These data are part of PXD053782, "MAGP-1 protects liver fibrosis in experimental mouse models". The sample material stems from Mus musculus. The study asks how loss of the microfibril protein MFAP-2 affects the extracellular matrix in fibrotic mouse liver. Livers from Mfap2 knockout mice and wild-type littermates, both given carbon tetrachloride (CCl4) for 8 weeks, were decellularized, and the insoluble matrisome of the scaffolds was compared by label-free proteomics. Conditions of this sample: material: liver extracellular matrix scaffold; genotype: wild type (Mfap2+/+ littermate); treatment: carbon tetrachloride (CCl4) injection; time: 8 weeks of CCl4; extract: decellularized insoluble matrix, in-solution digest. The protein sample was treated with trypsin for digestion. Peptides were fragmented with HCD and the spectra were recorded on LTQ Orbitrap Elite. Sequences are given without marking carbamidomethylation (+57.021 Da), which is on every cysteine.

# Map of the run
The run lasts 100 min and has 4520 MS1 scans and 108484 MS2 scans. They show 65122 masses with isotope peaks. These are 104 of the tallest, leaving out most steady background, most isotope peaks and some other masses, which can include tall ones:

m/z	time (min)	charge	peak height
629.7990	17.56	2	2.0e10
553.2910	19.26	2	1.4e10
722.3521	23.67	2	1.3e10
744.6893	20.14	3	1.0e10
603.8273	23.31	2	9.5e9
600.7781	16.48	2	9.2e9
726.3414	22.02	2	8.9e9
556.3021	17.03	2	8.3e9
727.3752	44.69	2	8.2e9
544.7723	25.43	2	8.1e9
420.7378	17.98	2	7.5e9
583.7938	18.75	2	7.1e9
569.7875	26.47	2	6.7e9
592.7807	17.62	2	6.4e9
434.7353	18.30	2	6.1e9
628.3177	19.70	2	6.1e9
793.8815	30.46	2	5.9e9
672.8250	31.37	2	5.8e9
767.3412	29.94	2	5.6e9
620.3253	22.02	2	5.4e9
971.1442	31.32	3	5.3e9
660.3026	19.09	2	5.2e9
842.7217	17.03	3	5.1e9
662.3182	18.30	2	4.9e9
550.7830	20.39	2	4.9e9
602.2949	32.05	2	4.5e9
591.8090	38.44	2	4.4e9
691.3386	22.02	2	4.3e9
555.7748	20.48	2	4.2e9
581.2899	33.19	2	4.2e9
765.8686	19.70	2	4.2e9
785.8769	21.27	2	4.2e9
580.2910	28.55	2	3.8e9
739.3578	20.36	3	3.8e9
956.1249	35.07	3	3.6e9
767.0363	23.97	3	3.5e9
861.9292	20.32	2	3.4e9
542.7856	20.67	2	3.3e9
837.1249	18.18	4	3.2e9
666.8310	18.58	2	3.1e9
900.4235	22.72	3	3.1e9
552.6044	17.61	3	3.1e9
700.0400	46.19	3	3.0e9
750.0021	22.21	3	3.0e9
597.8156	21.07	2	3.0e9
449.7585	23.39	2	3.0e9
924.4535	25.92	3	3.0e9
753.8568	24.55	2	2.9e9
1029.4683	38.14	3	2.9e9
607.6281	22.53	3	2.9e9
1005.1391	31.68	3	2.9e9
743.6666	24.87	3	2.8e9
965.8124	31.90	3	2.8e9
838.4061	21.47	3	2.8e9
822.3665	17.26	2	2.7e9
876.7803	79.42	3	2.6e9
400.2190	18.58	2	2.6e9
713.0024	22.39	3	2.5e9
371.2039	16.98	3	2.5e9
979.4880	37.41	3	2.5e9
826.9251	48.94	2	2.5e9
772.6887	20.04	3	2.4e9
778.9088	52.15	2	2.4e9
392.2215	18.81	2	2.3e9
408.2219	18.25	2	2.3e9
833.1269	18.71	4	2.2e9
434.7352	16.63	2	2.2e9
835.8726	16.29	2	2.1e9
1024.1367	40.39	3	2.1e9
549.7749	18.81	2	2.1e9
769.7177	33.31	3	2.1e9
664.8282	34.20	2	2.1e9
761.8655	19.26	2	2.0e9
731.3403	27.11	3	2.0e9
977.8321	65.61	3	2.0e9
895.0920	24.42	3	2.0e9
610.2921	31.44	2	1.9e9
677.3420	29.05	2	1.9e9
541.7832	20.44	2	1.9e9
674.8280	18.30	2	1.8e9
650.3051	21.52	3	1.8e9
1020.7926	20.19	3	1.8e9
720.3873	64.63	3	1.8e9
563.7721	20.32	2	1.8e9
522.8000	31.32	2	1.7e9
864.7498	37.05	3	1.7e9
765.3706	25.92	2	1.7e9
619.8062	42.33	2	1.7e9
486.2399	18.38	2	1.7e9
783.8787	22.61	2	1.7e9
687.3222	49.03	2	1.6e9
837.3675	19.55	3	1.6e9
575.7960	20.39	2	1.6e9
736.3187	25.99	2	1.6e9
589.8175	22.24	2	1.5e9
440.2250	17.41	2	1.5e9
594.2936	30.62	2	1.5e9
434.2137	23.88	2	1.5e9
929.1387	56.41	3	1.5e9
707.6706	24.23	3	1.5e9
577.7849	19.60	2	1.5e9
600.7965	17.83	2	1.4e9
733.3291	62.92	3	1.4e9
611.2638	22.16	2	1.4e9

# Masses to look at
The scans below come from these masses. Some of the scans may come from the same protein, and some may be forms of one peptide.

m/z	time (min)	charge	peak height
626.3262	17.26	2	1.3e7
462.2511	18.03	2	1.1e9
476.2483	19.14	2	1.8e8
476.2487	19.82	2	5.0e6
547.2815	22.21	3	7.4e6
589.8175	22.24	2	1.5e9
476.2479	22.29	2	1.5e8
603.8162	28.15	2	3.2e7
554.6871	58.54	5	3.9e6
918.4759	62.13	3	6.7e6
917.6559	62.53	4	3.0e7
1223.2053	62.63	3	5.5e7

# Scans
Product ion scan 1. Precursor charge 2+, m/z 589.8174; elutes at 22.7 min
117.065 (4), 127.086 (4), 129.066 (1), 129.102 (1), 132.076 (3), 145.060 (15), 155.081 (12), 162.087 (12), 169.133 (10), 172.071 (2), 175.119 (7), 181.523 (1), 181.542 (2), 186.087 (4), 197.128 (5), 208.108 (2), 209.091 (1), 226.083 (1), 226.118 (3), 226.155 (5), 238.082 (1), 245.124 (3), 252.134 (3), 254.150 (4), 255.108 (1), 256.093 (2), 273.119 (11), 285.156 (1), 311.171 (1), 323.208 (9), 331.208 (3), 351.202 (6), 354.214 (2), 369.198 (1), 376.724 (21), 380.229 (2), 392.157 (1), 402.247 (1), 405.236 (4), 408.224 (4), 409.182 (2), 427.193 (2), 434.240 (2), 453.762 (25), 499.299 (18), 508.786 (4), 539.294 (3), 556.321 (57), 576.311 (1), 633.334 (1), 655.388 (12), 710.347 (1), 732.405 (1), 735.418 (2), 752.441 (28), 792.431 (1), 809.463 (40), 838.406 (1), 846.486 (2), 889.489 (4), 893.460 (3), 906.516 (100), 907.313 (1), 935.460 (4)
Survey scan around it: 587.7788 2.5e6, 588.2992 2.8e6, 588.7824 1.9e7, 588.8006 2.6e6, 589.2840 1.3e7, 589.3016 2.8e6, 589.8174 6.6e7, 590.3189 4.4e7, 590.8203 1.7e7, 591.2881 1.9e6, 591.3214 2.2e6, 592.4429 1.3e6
Annotated peaks:
117.065  a2
127.086  int(PG-28)
129.066  int(AG)
145.060  b2
155.081  int(PG)
169.133  int(PV-28)
175.119  y1
186.087  int(GQ)
197.128  int(PV)
226.118  int(QP)
245.124  a3
252.134  int(PGP)
254.150  int(GPV)
255.108  b3-18
256.093  b3-17
273.119  b3
311.171  int(GPVG)
331.208  y3
351.202  int(PGPV)
376.724  y8^2
402.247  y4
405.236  y9^2
408.224  int(PGPVG)
409.182  b5-18
427.193  b5
453.762  y10^2
499.299  y5
539.294  y6-17
556.321  y6
655.388  y7
735.418  y8-17
752.441  y8
792.431  y9-17
809.463  y9
889.489  y10-17
906.516  y10
Top hit: SGQPGPVGPAGVR
Confidence in the match: 99%
From: Collagen alpha-2(I) chain (Col1a2, Q01149)

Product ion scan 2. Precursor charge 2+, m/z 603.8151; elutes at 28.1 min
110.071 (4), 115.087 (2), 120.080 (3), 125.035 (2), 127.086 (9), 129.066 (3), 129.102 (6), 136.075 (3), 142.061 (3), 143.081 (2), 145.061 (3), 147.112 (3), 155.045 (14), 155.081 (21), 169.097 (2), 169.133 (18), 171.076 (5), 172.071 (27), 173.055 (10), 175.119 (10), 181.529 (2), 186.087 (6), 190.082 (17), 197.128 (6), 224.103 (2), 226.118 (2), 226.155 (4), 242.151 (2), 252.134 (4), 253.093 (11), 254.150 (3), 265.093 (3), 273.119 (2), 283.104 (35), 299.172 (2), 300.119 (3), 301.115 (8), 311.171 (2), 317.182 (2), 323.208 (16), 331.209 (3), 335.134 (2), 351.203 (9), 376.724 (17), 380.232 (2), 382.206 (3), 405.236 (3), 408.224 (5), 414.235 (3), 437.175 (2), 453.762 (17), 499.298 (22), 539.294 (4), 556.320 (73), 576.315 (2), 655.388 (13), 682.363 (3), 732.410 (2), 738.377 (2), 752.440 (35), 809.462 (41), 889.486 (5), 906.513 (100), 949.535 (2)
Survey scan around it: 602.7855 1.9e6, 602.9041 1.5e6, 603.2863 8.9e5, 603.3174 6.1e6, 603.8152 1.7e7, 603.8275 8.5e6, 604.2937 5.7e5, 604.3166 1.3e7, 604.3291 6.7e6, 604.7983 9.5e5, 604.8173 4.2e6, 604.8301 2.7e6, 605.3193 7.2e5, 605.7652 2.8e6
Relative to scan 1, the neutral mass is about 28.00 Da heavier. Recurring here: that scan's y6, y7, y8, y8^2, y9, y9^2, y10 and y10^2. Moved by the same mass: scan 1's b2 to 173.055, b3 to 301.115.
Annotated peaks:
127.086  int(PG-28)
129.066  int(AG)
145.061  a2
155.045  b2-18
155.081  int(PG)
169.097  int(PA)
169.133  int(PV-28)
173.055  b2
175.119  y1
186.087  int(GQ)
197.128  int(PV)
226.118  int(QP)
252.134  int(PGP)
254.150  int(GPV)
273.119  a3
283.104  b3-18
301.115  b3
311.171  int(GPVG)
331.209  y3
351.203  int(PGPV)
376.724  y8^2
405.236  y9^2
408.224  int(PGPVG)
437.175  b5-18
453.762  y10^2
499.298  y5
539.294  y6-17
556.320  y6
655.388  y7
752.440  y8
809.462  y9
889.486  y10-17
906.513  y10
Top hit: [Formyl]-SGQPGPVGPAGVR
Confidence in the match: 60%
Lower-ranked matches: S[Formyl]GQPGPVGPAGVR (confidence 30%)
From: Collagen alpha-2(I) chain (Col1a2, Q01149)

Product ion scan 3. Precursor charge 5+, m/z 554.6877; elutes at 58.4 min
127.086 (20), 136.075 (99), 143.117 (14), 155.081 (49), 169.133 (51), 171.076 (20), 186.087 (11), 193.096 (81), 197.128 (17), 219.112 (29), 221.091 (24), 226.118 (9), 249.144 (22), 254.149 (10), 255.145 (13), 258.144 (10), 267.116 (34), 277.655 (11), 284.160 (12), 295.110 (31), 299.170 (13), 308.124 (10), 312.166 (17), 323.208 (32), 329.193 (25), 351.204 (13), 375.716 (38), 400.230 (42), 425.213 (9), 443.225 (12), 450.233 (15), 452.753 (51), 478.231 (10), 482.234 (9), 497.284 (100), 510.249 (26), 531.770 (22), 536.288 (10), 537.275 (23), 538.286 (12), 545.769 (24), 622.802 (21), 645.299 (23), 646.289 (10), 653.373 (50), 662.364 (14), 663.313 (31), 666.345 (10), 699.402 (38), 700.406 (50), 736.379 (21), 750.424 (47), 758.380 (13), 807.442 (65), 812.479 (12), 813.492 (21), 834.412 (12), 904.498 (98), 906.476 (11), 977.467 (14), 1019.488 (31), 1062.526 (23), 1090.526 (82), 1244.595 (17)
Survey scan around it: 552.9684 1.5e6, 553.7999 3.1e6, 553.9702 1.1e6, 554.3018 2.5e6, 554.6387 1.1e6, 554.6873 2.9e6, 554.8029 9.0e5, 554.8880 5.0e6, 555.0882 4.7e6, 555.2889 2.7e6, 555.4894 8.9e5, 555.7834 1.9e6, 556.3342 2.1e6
Annotated peaks:
127.086  int(PG-28)
136.075  imm Y
155.081  int(PG)
169.133  int(PV-28)
171.076  int(P[Oxidation]G)
186.087  int(QG)
193.096  a2
197.128  int(PV)
221.091  b2
226.118  int(GAP)
249.144  y5^2
254.149  int(GPV)
255.145  y2-17
258.144  int(SGL)
277.655  y6^2
284.160  int(GLP[Oxidation])
299.170  int(GLQ)
308.124  b3
312.166  y3-17
329.193  y3
351.204  int(PGPV)
375.716  y8^2
400.230  y4
450.233  a5
452.753  y10^2
478.231  b5
497.284  y5
537.275  y6-17
645.299  b7-18
646.289  b7-17
653.373  y7
663.313  b7
750.424  y8
758.380  b8-18
807.442  y9
904.498  y10
Top hit: GYSGLQGLP[Oxidation]GLAGLHGDQGAPGPVGPAGPR
Confidence in the match: 30%
From: Collagen alpha-2(I) chain (Col1a2, Q01149), if the peptide is right

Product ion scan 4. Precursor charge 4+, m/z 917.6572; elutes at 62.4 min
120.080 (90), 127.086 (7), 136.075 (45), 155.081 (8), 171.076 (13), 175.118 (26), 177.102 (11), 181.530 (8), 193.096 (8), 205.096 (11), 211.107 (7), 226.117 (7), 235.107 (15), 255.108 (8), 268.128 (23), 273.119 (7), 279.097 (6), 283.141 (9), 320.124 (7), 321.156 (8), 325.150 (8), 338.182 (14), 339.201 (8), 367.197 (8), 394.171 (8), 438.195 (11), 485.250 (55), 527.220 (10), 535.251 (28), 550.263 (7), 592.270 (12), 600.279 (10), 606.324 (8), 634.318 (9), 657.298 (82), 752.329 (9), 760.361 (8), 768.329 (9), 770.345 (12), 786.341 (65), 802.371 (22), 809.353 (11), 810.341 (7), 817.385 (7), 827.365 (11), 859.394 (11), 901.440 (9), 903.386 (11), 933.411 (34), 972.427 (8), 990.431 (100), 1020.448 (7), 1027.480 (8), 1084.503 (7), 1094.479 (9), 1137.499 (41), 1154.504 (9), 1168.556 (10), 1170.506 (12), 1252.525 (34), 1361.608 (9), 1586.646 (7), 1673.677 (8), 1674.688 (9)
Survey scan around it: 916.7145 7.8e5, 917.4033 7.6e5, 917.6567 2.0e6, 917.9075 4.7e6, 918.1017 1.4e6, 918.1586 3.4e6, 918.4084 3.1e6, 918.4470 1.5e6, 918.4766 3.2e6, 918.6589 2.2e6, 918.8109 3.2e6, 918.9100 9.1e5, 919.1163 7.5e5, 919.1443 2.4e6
Annotated peaks:
120.080  imm F
127.086  int(GP-28)
136.075  imm Y
155.081  int(GP)
171.076  int(P[Oxidation]G)
175.118  y1
177.102  int(FG-28)
205.096  int(FG)
211.107  int(PP[Oxidation])
226.117  int(GPA)
255.108  b3-18
268.128  int(GPP[Oxidation])
273.119  b3
279.097  int(YD)
283.141  int(QGP)
320.124  int(DFG)
321.156  y2-17
325.150  int(GPP[Oxidation]G)
338.182  y2
367.197  int(PP[Oxidation]GV)
438.195  int(P[Oxidation]GPP[Oxidation]G)
485.250  y3
527.220  b6-18
535.251  int(PP[Oxidation]GPP[Oxidation]G)
600.279  y4
657.298  y5
752.329  b9-18
768.329  y6-18
770.345  b9
786.341  y6
809.353  b10-18
810.341  b10-17
827.365  b10
933.411  y7
972.427  y8-18
990.431  y8
1020.448  y19^2
1094.479  b13
1137.499  y9
1252.525  y10
1361.608  b16
1586.646  y14
1673.677  y15
1674.688  y15 isotope
Top hit: GSQGSQGPAGPP[Oxidation]GPP[Oxidation]GPP[Oxidation]GPP[Oxidation]GVSGGGYDFGFEGDFYR
Confidence in the match: 30%
From: Collagen alpha-2(I) chain (Col1a2, Q01149), if the peptide is right

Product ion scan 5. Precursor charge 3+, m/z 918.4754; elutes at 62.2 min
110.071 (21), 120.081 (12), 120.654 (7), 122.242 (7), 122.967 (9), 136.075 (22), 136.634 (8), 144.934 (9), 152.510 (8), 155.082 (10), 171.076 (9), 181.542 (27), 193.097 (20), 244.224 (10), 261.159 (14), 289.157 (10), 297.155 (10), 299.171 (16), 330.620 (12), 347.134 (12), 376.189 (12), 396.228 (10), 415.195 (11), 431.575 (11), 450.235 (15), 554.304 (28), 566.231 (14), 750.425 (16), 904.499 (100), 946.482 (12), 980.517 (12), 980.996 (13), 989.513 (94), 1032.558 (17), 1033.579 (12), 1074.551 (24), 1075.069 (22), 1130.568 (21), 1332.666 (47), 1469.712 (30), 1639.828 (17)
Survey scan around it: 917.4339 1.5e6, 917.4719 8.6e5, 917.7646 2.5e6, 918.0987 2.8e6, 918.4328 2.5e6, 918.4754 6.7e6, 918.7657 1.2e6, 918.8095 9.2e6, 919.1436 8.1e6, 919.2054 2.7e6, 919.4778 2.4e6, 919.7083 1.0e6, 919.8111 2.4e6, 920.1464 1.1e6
Annotated peaks:
110.071  imm H
136.075  imm Y
155.082  int(PG)
193.097  a2
299.171  int(GLQ)
347.134  b4-18
554.304  y6
750.425  y8
904.499  y10
980.517  y22-18^2
980.996  y22-17^2
989.513  y22^2
1032.558  y12
1332.666  y15
1469.712  y16
1639.828  y18
Top hit: GYSGLQGLPGLAGLHGDQGAPGPVGPAGPR
Confidence in the match: 90%
From: Collagen alpha-2(I) chain (Col1a2, Q01149)

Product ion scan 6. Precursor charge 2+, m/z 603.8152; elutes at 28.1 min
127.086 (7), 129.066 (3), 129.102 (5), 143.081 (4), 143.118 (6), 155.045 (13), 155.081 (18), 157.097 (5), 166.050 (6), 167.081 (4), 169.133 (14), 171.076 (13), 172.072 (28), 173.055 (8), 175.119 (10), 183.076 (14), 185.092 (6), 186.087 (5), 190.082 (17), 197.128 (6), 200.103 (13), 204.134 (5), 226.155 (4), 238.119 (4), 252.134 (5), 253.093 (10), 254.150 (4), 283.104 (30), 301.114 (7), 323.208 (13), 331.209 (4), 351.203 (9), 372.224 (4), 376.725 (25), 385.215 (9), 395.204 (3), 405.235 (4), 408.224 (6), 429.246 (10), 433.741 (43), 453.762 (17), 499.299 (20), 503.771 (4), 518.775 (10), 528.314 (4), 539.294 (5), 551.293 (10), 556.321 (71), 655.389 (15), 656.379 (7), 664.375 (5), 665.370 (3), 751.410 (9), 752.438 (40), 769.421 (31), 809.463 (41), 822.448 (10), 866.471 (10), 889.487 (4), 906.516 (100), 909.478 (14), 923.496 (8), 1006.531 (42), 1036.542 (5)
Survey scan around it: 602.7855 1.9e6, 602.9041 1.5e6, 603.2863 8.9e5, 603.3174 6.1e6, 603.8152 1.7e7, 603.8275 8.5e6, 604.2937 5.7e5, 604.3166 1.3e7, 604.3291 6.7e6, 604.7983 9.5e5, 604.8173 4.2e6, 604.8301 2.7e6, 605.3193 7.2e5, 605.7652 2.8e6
Annotated peaks:
127.086  int(PG-28)
129.066  int(AG)
129.102  int(VG-28)
155.045  b2-18
155.081  int(PG)
157.097  int(VG)
169.133  int(PV-28)
173.055  b2
175.119  y1
186.087  int(GQ)
197.128  int(PV)
252.134  int(PGP)
254.150  int(GPV)
283.104  b3-18
301.114  b3
331.209  y3
351.203  int(PGPV)
376.725  y8^2
405.235  y9^2
408.224  int(PGPVG)
453.762  y10^2
499.299  y5
539.294  y6-17
556.321  y6
655.389  y7
752.438  y8
809.463  y9
889.487  y10-17
906.516  y10
Top hit: S[Formyl]GQPGPVGPAGVR
Confidence in the match: 45%
Lower-ranked matches: [Formyl]-SGQPGPVGPAGVR (confidence 45%)
From: Collagen alpha-2(I) chain (Col1a2, Q01149)

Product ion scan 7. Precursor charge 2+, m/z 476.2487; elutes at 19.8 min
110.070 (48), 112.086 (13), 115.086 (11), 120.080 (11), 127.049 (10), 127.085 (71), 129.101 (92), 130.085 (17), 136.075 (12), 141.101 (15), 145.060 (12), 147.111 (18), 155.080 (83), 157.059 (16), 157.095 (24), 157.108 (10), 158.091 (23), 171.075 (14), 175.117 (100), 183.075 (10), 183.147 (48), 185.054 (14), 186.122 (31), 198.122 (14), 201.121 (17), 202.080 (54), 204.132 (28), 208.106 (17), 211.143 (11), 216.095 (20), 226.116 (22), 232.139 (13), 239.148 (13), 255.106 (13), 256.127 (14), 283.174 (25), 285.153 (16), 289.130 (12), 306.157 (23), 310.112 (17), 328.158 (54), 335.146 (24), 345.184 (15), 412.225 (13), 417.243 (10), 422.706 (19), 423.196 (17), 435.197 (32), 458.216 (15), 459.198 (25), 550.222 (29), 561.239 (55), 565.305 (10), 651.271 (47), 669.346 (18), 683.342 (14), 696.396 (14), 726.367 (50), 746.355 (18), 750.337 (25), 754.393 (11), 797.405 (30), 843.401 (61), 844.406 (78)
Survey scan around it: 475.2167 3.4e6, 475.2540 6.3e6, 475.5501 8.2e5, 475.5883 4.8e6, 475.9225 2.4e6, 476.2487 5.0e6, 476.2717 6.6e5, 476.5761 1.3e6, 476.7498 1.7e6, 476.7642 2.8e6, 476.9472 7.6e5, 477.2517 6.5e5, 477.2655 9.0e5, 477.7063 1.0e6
Annotated peaks:
127.085  a2
129.101  y1-18
130.085  y1-17
147.111  y1
155.080  b2
186.122  y2-18
198.122  a3
204.132  y2
208.106  b3-18
226.116  b3
669.346  y7
726.367  y8
797.405  y9
Top hit: GPAGPS[Formyl]GPVGK
Confidence in the match: 80%
From: Collagen alpha-2(I) chain (Col1a2, Q01149), if the peptide is right

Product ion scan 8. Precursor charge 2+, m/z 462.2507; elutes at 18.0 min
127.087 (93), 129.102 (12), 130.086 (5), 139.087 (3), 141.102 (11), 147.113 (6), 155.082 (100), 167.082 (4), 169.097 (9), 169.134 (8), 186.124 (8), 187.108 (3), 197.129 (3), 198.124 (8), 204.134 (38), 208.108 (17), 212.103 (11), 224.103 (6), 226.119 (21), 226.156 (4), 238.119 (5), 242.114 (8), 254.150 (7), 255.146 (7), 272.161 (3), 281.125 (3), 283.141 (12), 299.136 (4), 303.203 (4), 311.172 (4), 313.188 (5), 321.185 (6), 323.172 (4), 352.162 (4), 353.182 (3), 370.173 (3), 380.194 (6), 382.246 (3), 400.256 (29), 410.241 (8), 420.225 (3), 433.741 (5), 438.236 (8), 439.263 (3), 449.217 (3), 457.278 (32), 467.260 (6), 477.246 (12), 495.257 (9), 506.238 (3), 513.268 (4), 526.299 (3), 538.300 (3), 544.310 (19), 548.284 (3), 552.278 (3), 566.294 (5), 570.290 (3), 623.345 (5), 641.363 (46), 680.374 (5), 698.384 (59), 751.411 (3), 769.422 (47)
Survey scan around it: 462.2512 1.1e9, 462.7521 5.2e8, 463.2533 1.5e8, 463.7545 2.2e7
Annotated peaks:
127.087  a2
129.102  y1-18
130.086  y1-17
141.102  int(PA-28)
147.113  y1
155.082  b2
169.097  int(PA)
169.134  int(PV-28)
186.124  y2-18
187.108  y2-17
197.129  int(PV)
198.124  a3
204.134  y2
208.108  b3-18
224.103  int(GPS-18)
226.119  b3
242.114  int(GPS)
254.150  int(GPV)
255.146  a4
283.141  b4
299.136  int(GPSG)
303.203  y3
311.172  int(GPVG)
321.185  y7^2
323.172  int(PAGP)
380.194  b5
382.246  y4-18
400.256  y4
433.741  y10^2
438.236  int(PSGPV)
449.217  b6-18
457.278  y5
495.257  int(PSGPVG)
506.238  b7-18
526.299  y6-18
544.310  y6
641.363  y7
680.374  y8-18
698.384  y8
751.411  y9-18
769.422  y9
Top hit: GPAGPSGPVGK
Confidence in the match: 99%
From: Collagen alpha-2(I) chain (Col1a2, Q01149)

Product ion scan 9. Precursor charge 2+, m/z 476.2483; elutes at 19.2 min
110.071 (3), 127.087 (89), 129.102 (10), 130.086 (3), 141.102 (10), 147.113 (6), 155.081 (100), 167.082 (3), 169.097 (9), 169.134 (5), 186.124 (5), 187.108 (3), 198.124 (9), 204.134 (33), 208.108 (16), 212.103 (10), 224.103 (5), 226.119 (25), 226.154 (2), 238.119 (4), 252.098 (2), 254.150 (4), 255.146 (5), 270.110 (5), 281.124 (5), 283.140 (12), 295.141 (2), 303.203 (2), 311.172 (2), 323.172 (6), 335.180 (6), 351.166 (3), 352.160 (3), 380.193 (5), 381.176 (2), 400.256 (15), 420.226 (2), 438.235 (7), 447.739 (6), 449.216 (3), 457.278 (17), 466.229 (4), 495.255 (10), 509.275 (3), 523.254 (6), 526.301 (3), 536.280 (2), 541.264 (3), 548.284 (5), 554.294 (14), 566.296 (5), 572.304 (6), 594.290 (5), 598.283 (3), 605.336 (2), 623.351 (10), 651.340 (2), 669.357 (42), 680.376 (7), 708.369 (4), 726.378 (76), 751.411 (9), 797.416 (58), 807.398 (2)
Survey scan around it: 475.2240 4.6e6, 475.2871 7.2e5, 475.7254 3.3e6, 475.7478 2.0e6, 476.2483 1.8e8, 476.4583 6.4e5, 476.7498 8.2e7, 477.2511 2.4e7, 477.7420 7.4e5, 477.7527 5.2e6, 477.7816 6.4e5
Compared with scan 8, this peptide measures about 28.00 Da heavier. Shared peaks include that scan's b3, b4, b5, y1, y2, y3, y4 and y5. Shifted by that mass, divided by the ion's charge: that scan's y6 to 572.304, y7 to 669.357, y7^2 to 335.180, y8 to 726.378, y9 to 797.416.
Annotated peaks:
127.087  a2
129.102  y1-18
130.086  y1-17
141.102  int(PA-28)
147.113  y1
155.081  b2
169.097  int(PA)
186.124  y2-18
187.108  y2-17
198.124  a3
204.134  y2
208.108  b3-18
226.119  b3
252.098  int(GPS[Formyl]-18)
254.150  int(GPV)
255.146  a4
270.110  int(GPS[Formyl])
283.140  b4
303.203  y3
311.172  int(GPVG)
323.172  int(PAGP)
335.180  y7^2
380.193  b5
400.256  y4
447.739  y10^2
457.278  y5
466.229  int(PS[Formyl]GPV)
523.254  int(PS[Formyl]GPVG)
554.294  y6-18
572.304  y6
669.357  y7
708.369  y8-18
726.378  y8
797.416  y9
Top hit: GPAGPS[Formyl]GPVGK
Confidence in the match: 90%
From: Collagen alpha-2(I) chain (Col1a2, Q01149)

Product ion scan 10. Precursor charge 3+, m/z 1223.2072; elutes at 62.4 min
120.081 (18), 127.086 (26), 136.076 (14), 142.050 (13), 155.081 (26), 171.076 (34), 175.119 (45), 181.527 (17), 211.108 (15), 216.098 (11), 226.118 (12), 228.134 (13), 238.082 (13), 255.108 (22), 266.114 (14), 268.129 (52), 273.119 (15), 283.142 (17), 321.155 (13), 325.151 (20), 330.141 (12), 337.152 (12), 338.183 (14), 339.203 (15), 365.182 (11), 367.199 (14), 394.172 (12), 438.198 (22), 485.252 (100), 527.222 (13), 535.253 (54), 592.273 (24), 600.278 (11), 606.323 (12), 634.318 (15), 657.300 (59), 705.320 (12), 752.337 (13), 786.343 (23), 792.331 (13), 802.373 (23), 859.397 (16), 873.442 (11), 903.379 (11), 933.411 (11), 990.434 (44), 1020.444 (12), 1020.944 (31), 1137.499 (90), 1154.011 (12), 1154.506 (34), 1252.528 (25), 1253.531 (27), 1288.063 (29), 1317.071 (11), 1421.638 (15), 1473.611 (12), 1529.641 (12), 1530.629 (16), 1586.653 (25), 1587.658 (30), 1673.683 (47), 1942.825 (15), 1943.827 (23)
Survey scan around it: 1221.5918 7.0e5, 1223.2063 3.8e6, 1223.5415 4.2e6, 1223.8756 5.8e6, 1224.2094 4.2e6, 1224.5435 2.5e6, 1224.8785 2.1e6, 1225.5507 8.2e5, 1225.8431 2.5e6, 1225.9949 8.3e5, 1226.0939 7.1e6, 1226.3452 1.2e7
Annotated peaks:
120.081  imm F
127.086  int(GP-28)
136.076  imm Y
155.081  int(GP)
171.076  int(P[Oxidation]G)
175.119  y1
211.108  int(PP[Oxidation])
216.098  int(SQ)
226.118  int(GPA)
255.108  b3-18
268.129  int(GPP[Oxidation])
273.119  b3
283.142  int(QGP)
321.155  y2-17
325.151  int(GPP[Oxidation]G)
330.141  b4
338.183  y2
365.182  int(PP[Oxidation]GP)
367.199  int(PP[Oxidation]GV)
438.198  int(P[Oxidation]GPP[Oxidation]G)
485.252  y3
527.222  b6-18
535.253  int(PP[Oxidation]GPP[Oxidation]G)
600.278  y4
657.300  y5
752.337  b9-18
786.343  y6
933.411  y7
990.434  y8
1020.444  y19^2
1137.499  y9
1154.011  y22^2
1252.528  y10
1253.531  y10 isotope
1529.641  y13
1586.653  y14
1587.658  y14 isotope
1673.683  y15
1942.825  y18
1943.827  y18 isotope
Top hit: GSQGSQGPAGPP[Oxidation]GPP[Oxidation]GPP[Oxidation]GPP[Oxidation]GVSGGGYDFGFEGDFYR
Confidence in the match: 25%
From: Collagen alpha-2(I) chain (Col1a2, Q01149), if the peptide is right

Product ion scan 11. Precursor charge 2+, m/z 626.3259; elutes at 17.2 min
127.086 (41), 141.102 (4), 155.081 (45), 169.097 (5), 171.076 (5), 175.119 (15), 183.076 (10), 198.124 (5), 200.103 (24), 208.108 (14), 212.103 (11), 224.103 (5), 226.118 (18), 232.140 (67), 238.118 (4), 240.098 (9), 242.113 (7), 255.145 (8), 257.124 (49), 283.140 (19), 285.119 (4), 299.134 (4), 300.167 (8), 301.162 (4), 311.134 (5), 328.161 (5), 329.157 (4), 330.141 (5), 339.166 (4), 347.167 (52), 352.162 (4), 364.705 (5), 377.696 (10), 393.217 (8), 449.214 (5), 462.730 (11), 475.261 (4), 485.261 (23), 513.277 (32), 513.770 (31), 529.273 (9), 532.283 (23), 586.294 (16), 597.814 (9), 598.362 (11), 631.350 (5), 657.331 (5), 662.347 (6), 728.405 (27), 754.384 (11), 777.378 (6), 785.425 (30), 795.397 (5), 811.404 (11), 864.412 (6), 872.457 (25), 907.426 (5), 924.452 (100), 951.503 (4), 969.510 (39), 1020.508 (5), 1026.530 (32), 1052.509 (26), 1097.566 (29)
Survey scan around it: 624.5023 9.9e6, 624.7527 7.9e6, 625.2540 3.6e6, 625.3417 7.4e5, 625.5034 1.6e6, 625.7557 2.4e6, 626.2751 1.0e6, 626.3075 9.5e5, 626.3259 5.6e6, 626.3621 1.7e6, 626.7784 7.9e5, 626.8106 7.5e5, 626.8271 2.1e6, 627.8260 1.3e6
Relative to scan 8, this peptide measures about 328.15 Da heavier. The peaks in common include that scan's b2, b3 and b4. Moved by the same mass: scan 8's y1 to 475.261 (y4 here), y2 to 532.283 (y5 here), y3 to 631.350 (y6 here), y4 to 728.405 (y7 here), y5 to 785.425 (y8 here).
Annotated peaks:
127.086  a2
141.102  int(PA-28)
155.081  b2
169.097  int(PA)
175.119  y1
198.124  a3
208.108  b3-18
224.103  int(GPS-18)
226.118  b3
232.140  y2
242.113  int(GPS)
255.145  a4
283.140  b4
299.134  int(GPSG)
329.157  y3-18
330.141  y3-17
339.166  int(PSGP)
347.167  y3
364.705  y7^2
393.217  y8^2
449.214  b6-18
475.261  y4
485.261  y10^2
513.770  y11^2
532.283  y5
597.814  y13^2
631.350  y6
728.405  y7
785.425  y8
872.457  y9
951.503  y10-18
969.510  y10
1020.508  b12
1026.530  y11
1097.566  y12
Top hit: GPAGPSGPVGKDGR
Confidence in the match: 99%
From: Collagen alpha-2(I) chain (Col1a2, Q01149)

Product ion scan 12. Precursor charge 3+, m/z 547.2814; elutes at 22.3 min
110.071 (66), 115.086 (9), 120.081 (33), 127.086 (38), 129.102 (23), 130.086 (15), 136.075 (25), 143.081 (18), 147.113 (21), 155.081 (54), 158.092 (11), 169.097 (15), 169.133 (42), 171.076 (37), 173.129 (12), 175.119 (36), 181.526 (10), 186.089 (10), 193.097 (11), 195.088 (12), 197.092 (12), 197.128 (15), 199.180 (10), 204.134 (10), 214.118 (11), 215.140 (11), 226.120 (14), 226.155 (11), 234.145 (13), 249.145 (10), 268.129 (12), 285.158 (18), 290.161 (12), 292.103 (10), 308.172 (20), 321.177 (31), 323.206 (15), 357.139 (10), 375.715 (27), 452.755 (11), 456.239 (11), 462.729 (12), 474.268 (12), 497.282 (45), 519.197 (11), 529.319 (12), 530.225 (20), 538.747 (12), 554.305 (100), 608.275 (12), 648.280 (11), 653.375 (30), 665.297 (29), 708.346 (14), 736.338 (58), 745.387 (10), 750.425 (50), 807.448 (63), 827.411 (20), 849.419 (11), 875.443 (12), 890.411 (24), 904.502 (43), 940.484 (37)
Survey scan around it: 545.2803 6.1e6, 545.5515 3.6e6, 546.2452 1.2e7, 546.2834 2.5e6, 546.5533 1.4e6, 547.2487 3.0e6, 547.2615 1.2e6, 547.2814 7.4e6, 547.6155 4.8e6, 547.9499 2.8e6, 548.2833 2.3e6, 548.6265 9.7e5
Relative to scan 5, this peptide measures about 1113.58 Da lighter. The peaks in common include that scan's y6, y8 and y10.
Annotated peaks:
110.071  imm H
127.086  int(PG-28)
155.081  int(PG)
158.092  y1-17
169.097  int(AP)
169.133  int(PV-28)
175.119  y1
186.089  int(QG)
195.088  int(HG)
197.128  int(PV)
226.120  int(GAP)
249.145  y5^2
290.161  b3-18
308.172  b3
375.715  y8^2
452.755  y10^2
497.282  y5
554.305  y6
608.275  b6
648.280  b7-17
653.375  y7
665.297  b7
708.346  a8
736.338  b8
750.425  y8
807.448  y9
890.411  b10
904.502  y10
Top hit: GLHGDQGAPGPVGPAGPR
Confidence in the match: 99%
From: Collagen alpha-2(I) chain (Col1a2, Q01149)

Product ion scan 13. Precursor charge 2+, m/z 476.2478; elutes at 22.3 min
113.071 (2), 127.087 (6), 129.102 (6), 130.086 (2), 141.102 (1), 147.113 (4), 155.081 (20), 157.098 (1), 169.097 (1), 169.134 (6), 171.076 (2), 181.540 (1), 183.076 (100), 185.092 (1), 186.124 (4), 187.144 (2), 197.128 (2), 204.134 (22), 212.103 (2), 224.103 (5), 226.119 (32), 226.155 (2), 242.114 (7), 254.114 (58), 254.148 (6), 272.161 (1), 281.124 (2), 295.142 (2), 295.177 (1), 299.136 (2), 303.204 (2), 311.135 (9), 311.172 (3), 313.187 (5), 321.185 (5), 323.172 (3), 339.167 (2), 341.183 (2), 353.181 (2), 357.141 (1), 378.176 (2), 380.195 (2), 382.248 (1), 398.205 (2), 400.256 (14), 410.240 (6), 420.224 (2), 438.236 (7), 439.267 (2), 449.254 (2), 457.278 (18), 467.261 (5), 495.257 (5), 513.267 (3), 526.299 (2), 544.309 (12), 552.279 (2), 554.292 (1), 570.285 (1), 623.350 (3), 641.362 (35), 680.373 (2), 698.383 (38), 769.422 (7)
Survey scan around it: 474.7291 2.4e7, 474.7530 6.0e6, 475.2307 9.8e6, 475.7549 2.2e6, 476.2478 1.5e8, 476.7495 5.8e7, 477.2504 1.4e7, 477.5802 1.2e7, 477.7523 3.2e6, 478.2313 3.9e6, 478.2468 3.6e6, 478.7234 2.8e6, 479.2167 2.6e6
Same precursor as scan 9, but 3 min later. A modification may sit on another residue here, which would move the fragments between the two sites. Recurring here: scan 9's y1, y2, y3, y4 and y5.
Annotated peaks:
129.102  y1-18
130.086  y1-17
141.102  int(PA-28)
147.113  y1
155.081  a2
157.098  int(VG)
169.097  int(PA)
169.134  int(PV-28)
183.076  b2
185.092  int(PS)
186.124  y2-18
197.128  int(PV)
204.134  y2
224.103  int(GPS-18)
226.119  a3
242.114  int(GPS)
254.114  b3
254.148  int(GPV)
299.136  int(GPSG)
303.204  y3
311.135  b4
311.172  int(GPVG)
321.185  y7^2
323.172  int(PAGP)
339.167  int(PSGP)
341.183  y8-17^2
400.256  y4
438.236  int(PSGPV)
457.278  y5
495.257  int(PSGPVG)
526.299  y6-18
544.309  y6
623.350  y7-18
641.362  y7
680.373  y8-18
698.383  y8
769.422  y9
Top hit: [Formyl]-GPAGPSGPVGK
Confidence in the match: 90%
From: Collagen alpha-2(I) chain (Col1a2, Q01149)

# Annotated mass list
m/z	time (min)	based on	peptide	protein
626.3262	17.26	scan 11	GPAGPSGPVGKDGR	Col1a2
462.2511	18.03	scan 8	GPAGPSGPVGK	Col1a2
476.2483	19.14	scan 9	GPAGPS[Formyl]GPVGK	Col1a2
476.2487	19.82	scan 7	GPAGPS[Formyl]GPVGK (uncertain)	Col1a2, if the peptide is right
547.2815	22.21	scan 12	GLHGDQGAPGPVGPAGPR	Col1a2
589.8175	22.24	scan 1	SGQPGPVGPAGVR	Col1a2
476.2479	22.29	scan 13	[Formyl]-GPAGPSGPVGK	Col1a2
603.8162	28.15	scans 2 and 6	[Formyl]-SGQPGPVGPAGVR (site uncertain)	Col1a2
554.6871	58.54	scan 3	GYSGLQGLP[Oxidation]GLAGLHGDQGAPGPVGPAGPR (only a guess)	Col1a2, if the peptide is right
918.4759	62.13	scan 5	GYSGLQGLPGLAGLHGDQGAPGPVGPAGPR	Col1a2
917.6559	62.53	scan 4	GSQGSQGPAGPP[Oxidation]GPP[Oxidation]GPP[Oxidation]GPP[Oxidation]GVSGGGYDFGFEGDFYR (only a guess)	Col1a2, if the peptide is right
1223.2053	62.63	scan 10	GSQGSQGPAGPP[Oxidation]GPP[Oxidation]GPP[Oxidation]GPP[Oxidation]GVSGGGYDFGFEGDFYR (only a guess)	Col1a2, if the peptide is right

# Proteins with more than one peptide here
- Scans 1, 2, 5, 6, 8, 9, 11, 12 and 13: 5 peptides of Collagen alpha-2(I) chain (Col1a2, Q01149). These scans cover residues 1030-1086 of its 1372 residues. Scans 3, 4, 7 and 10 may belong here too.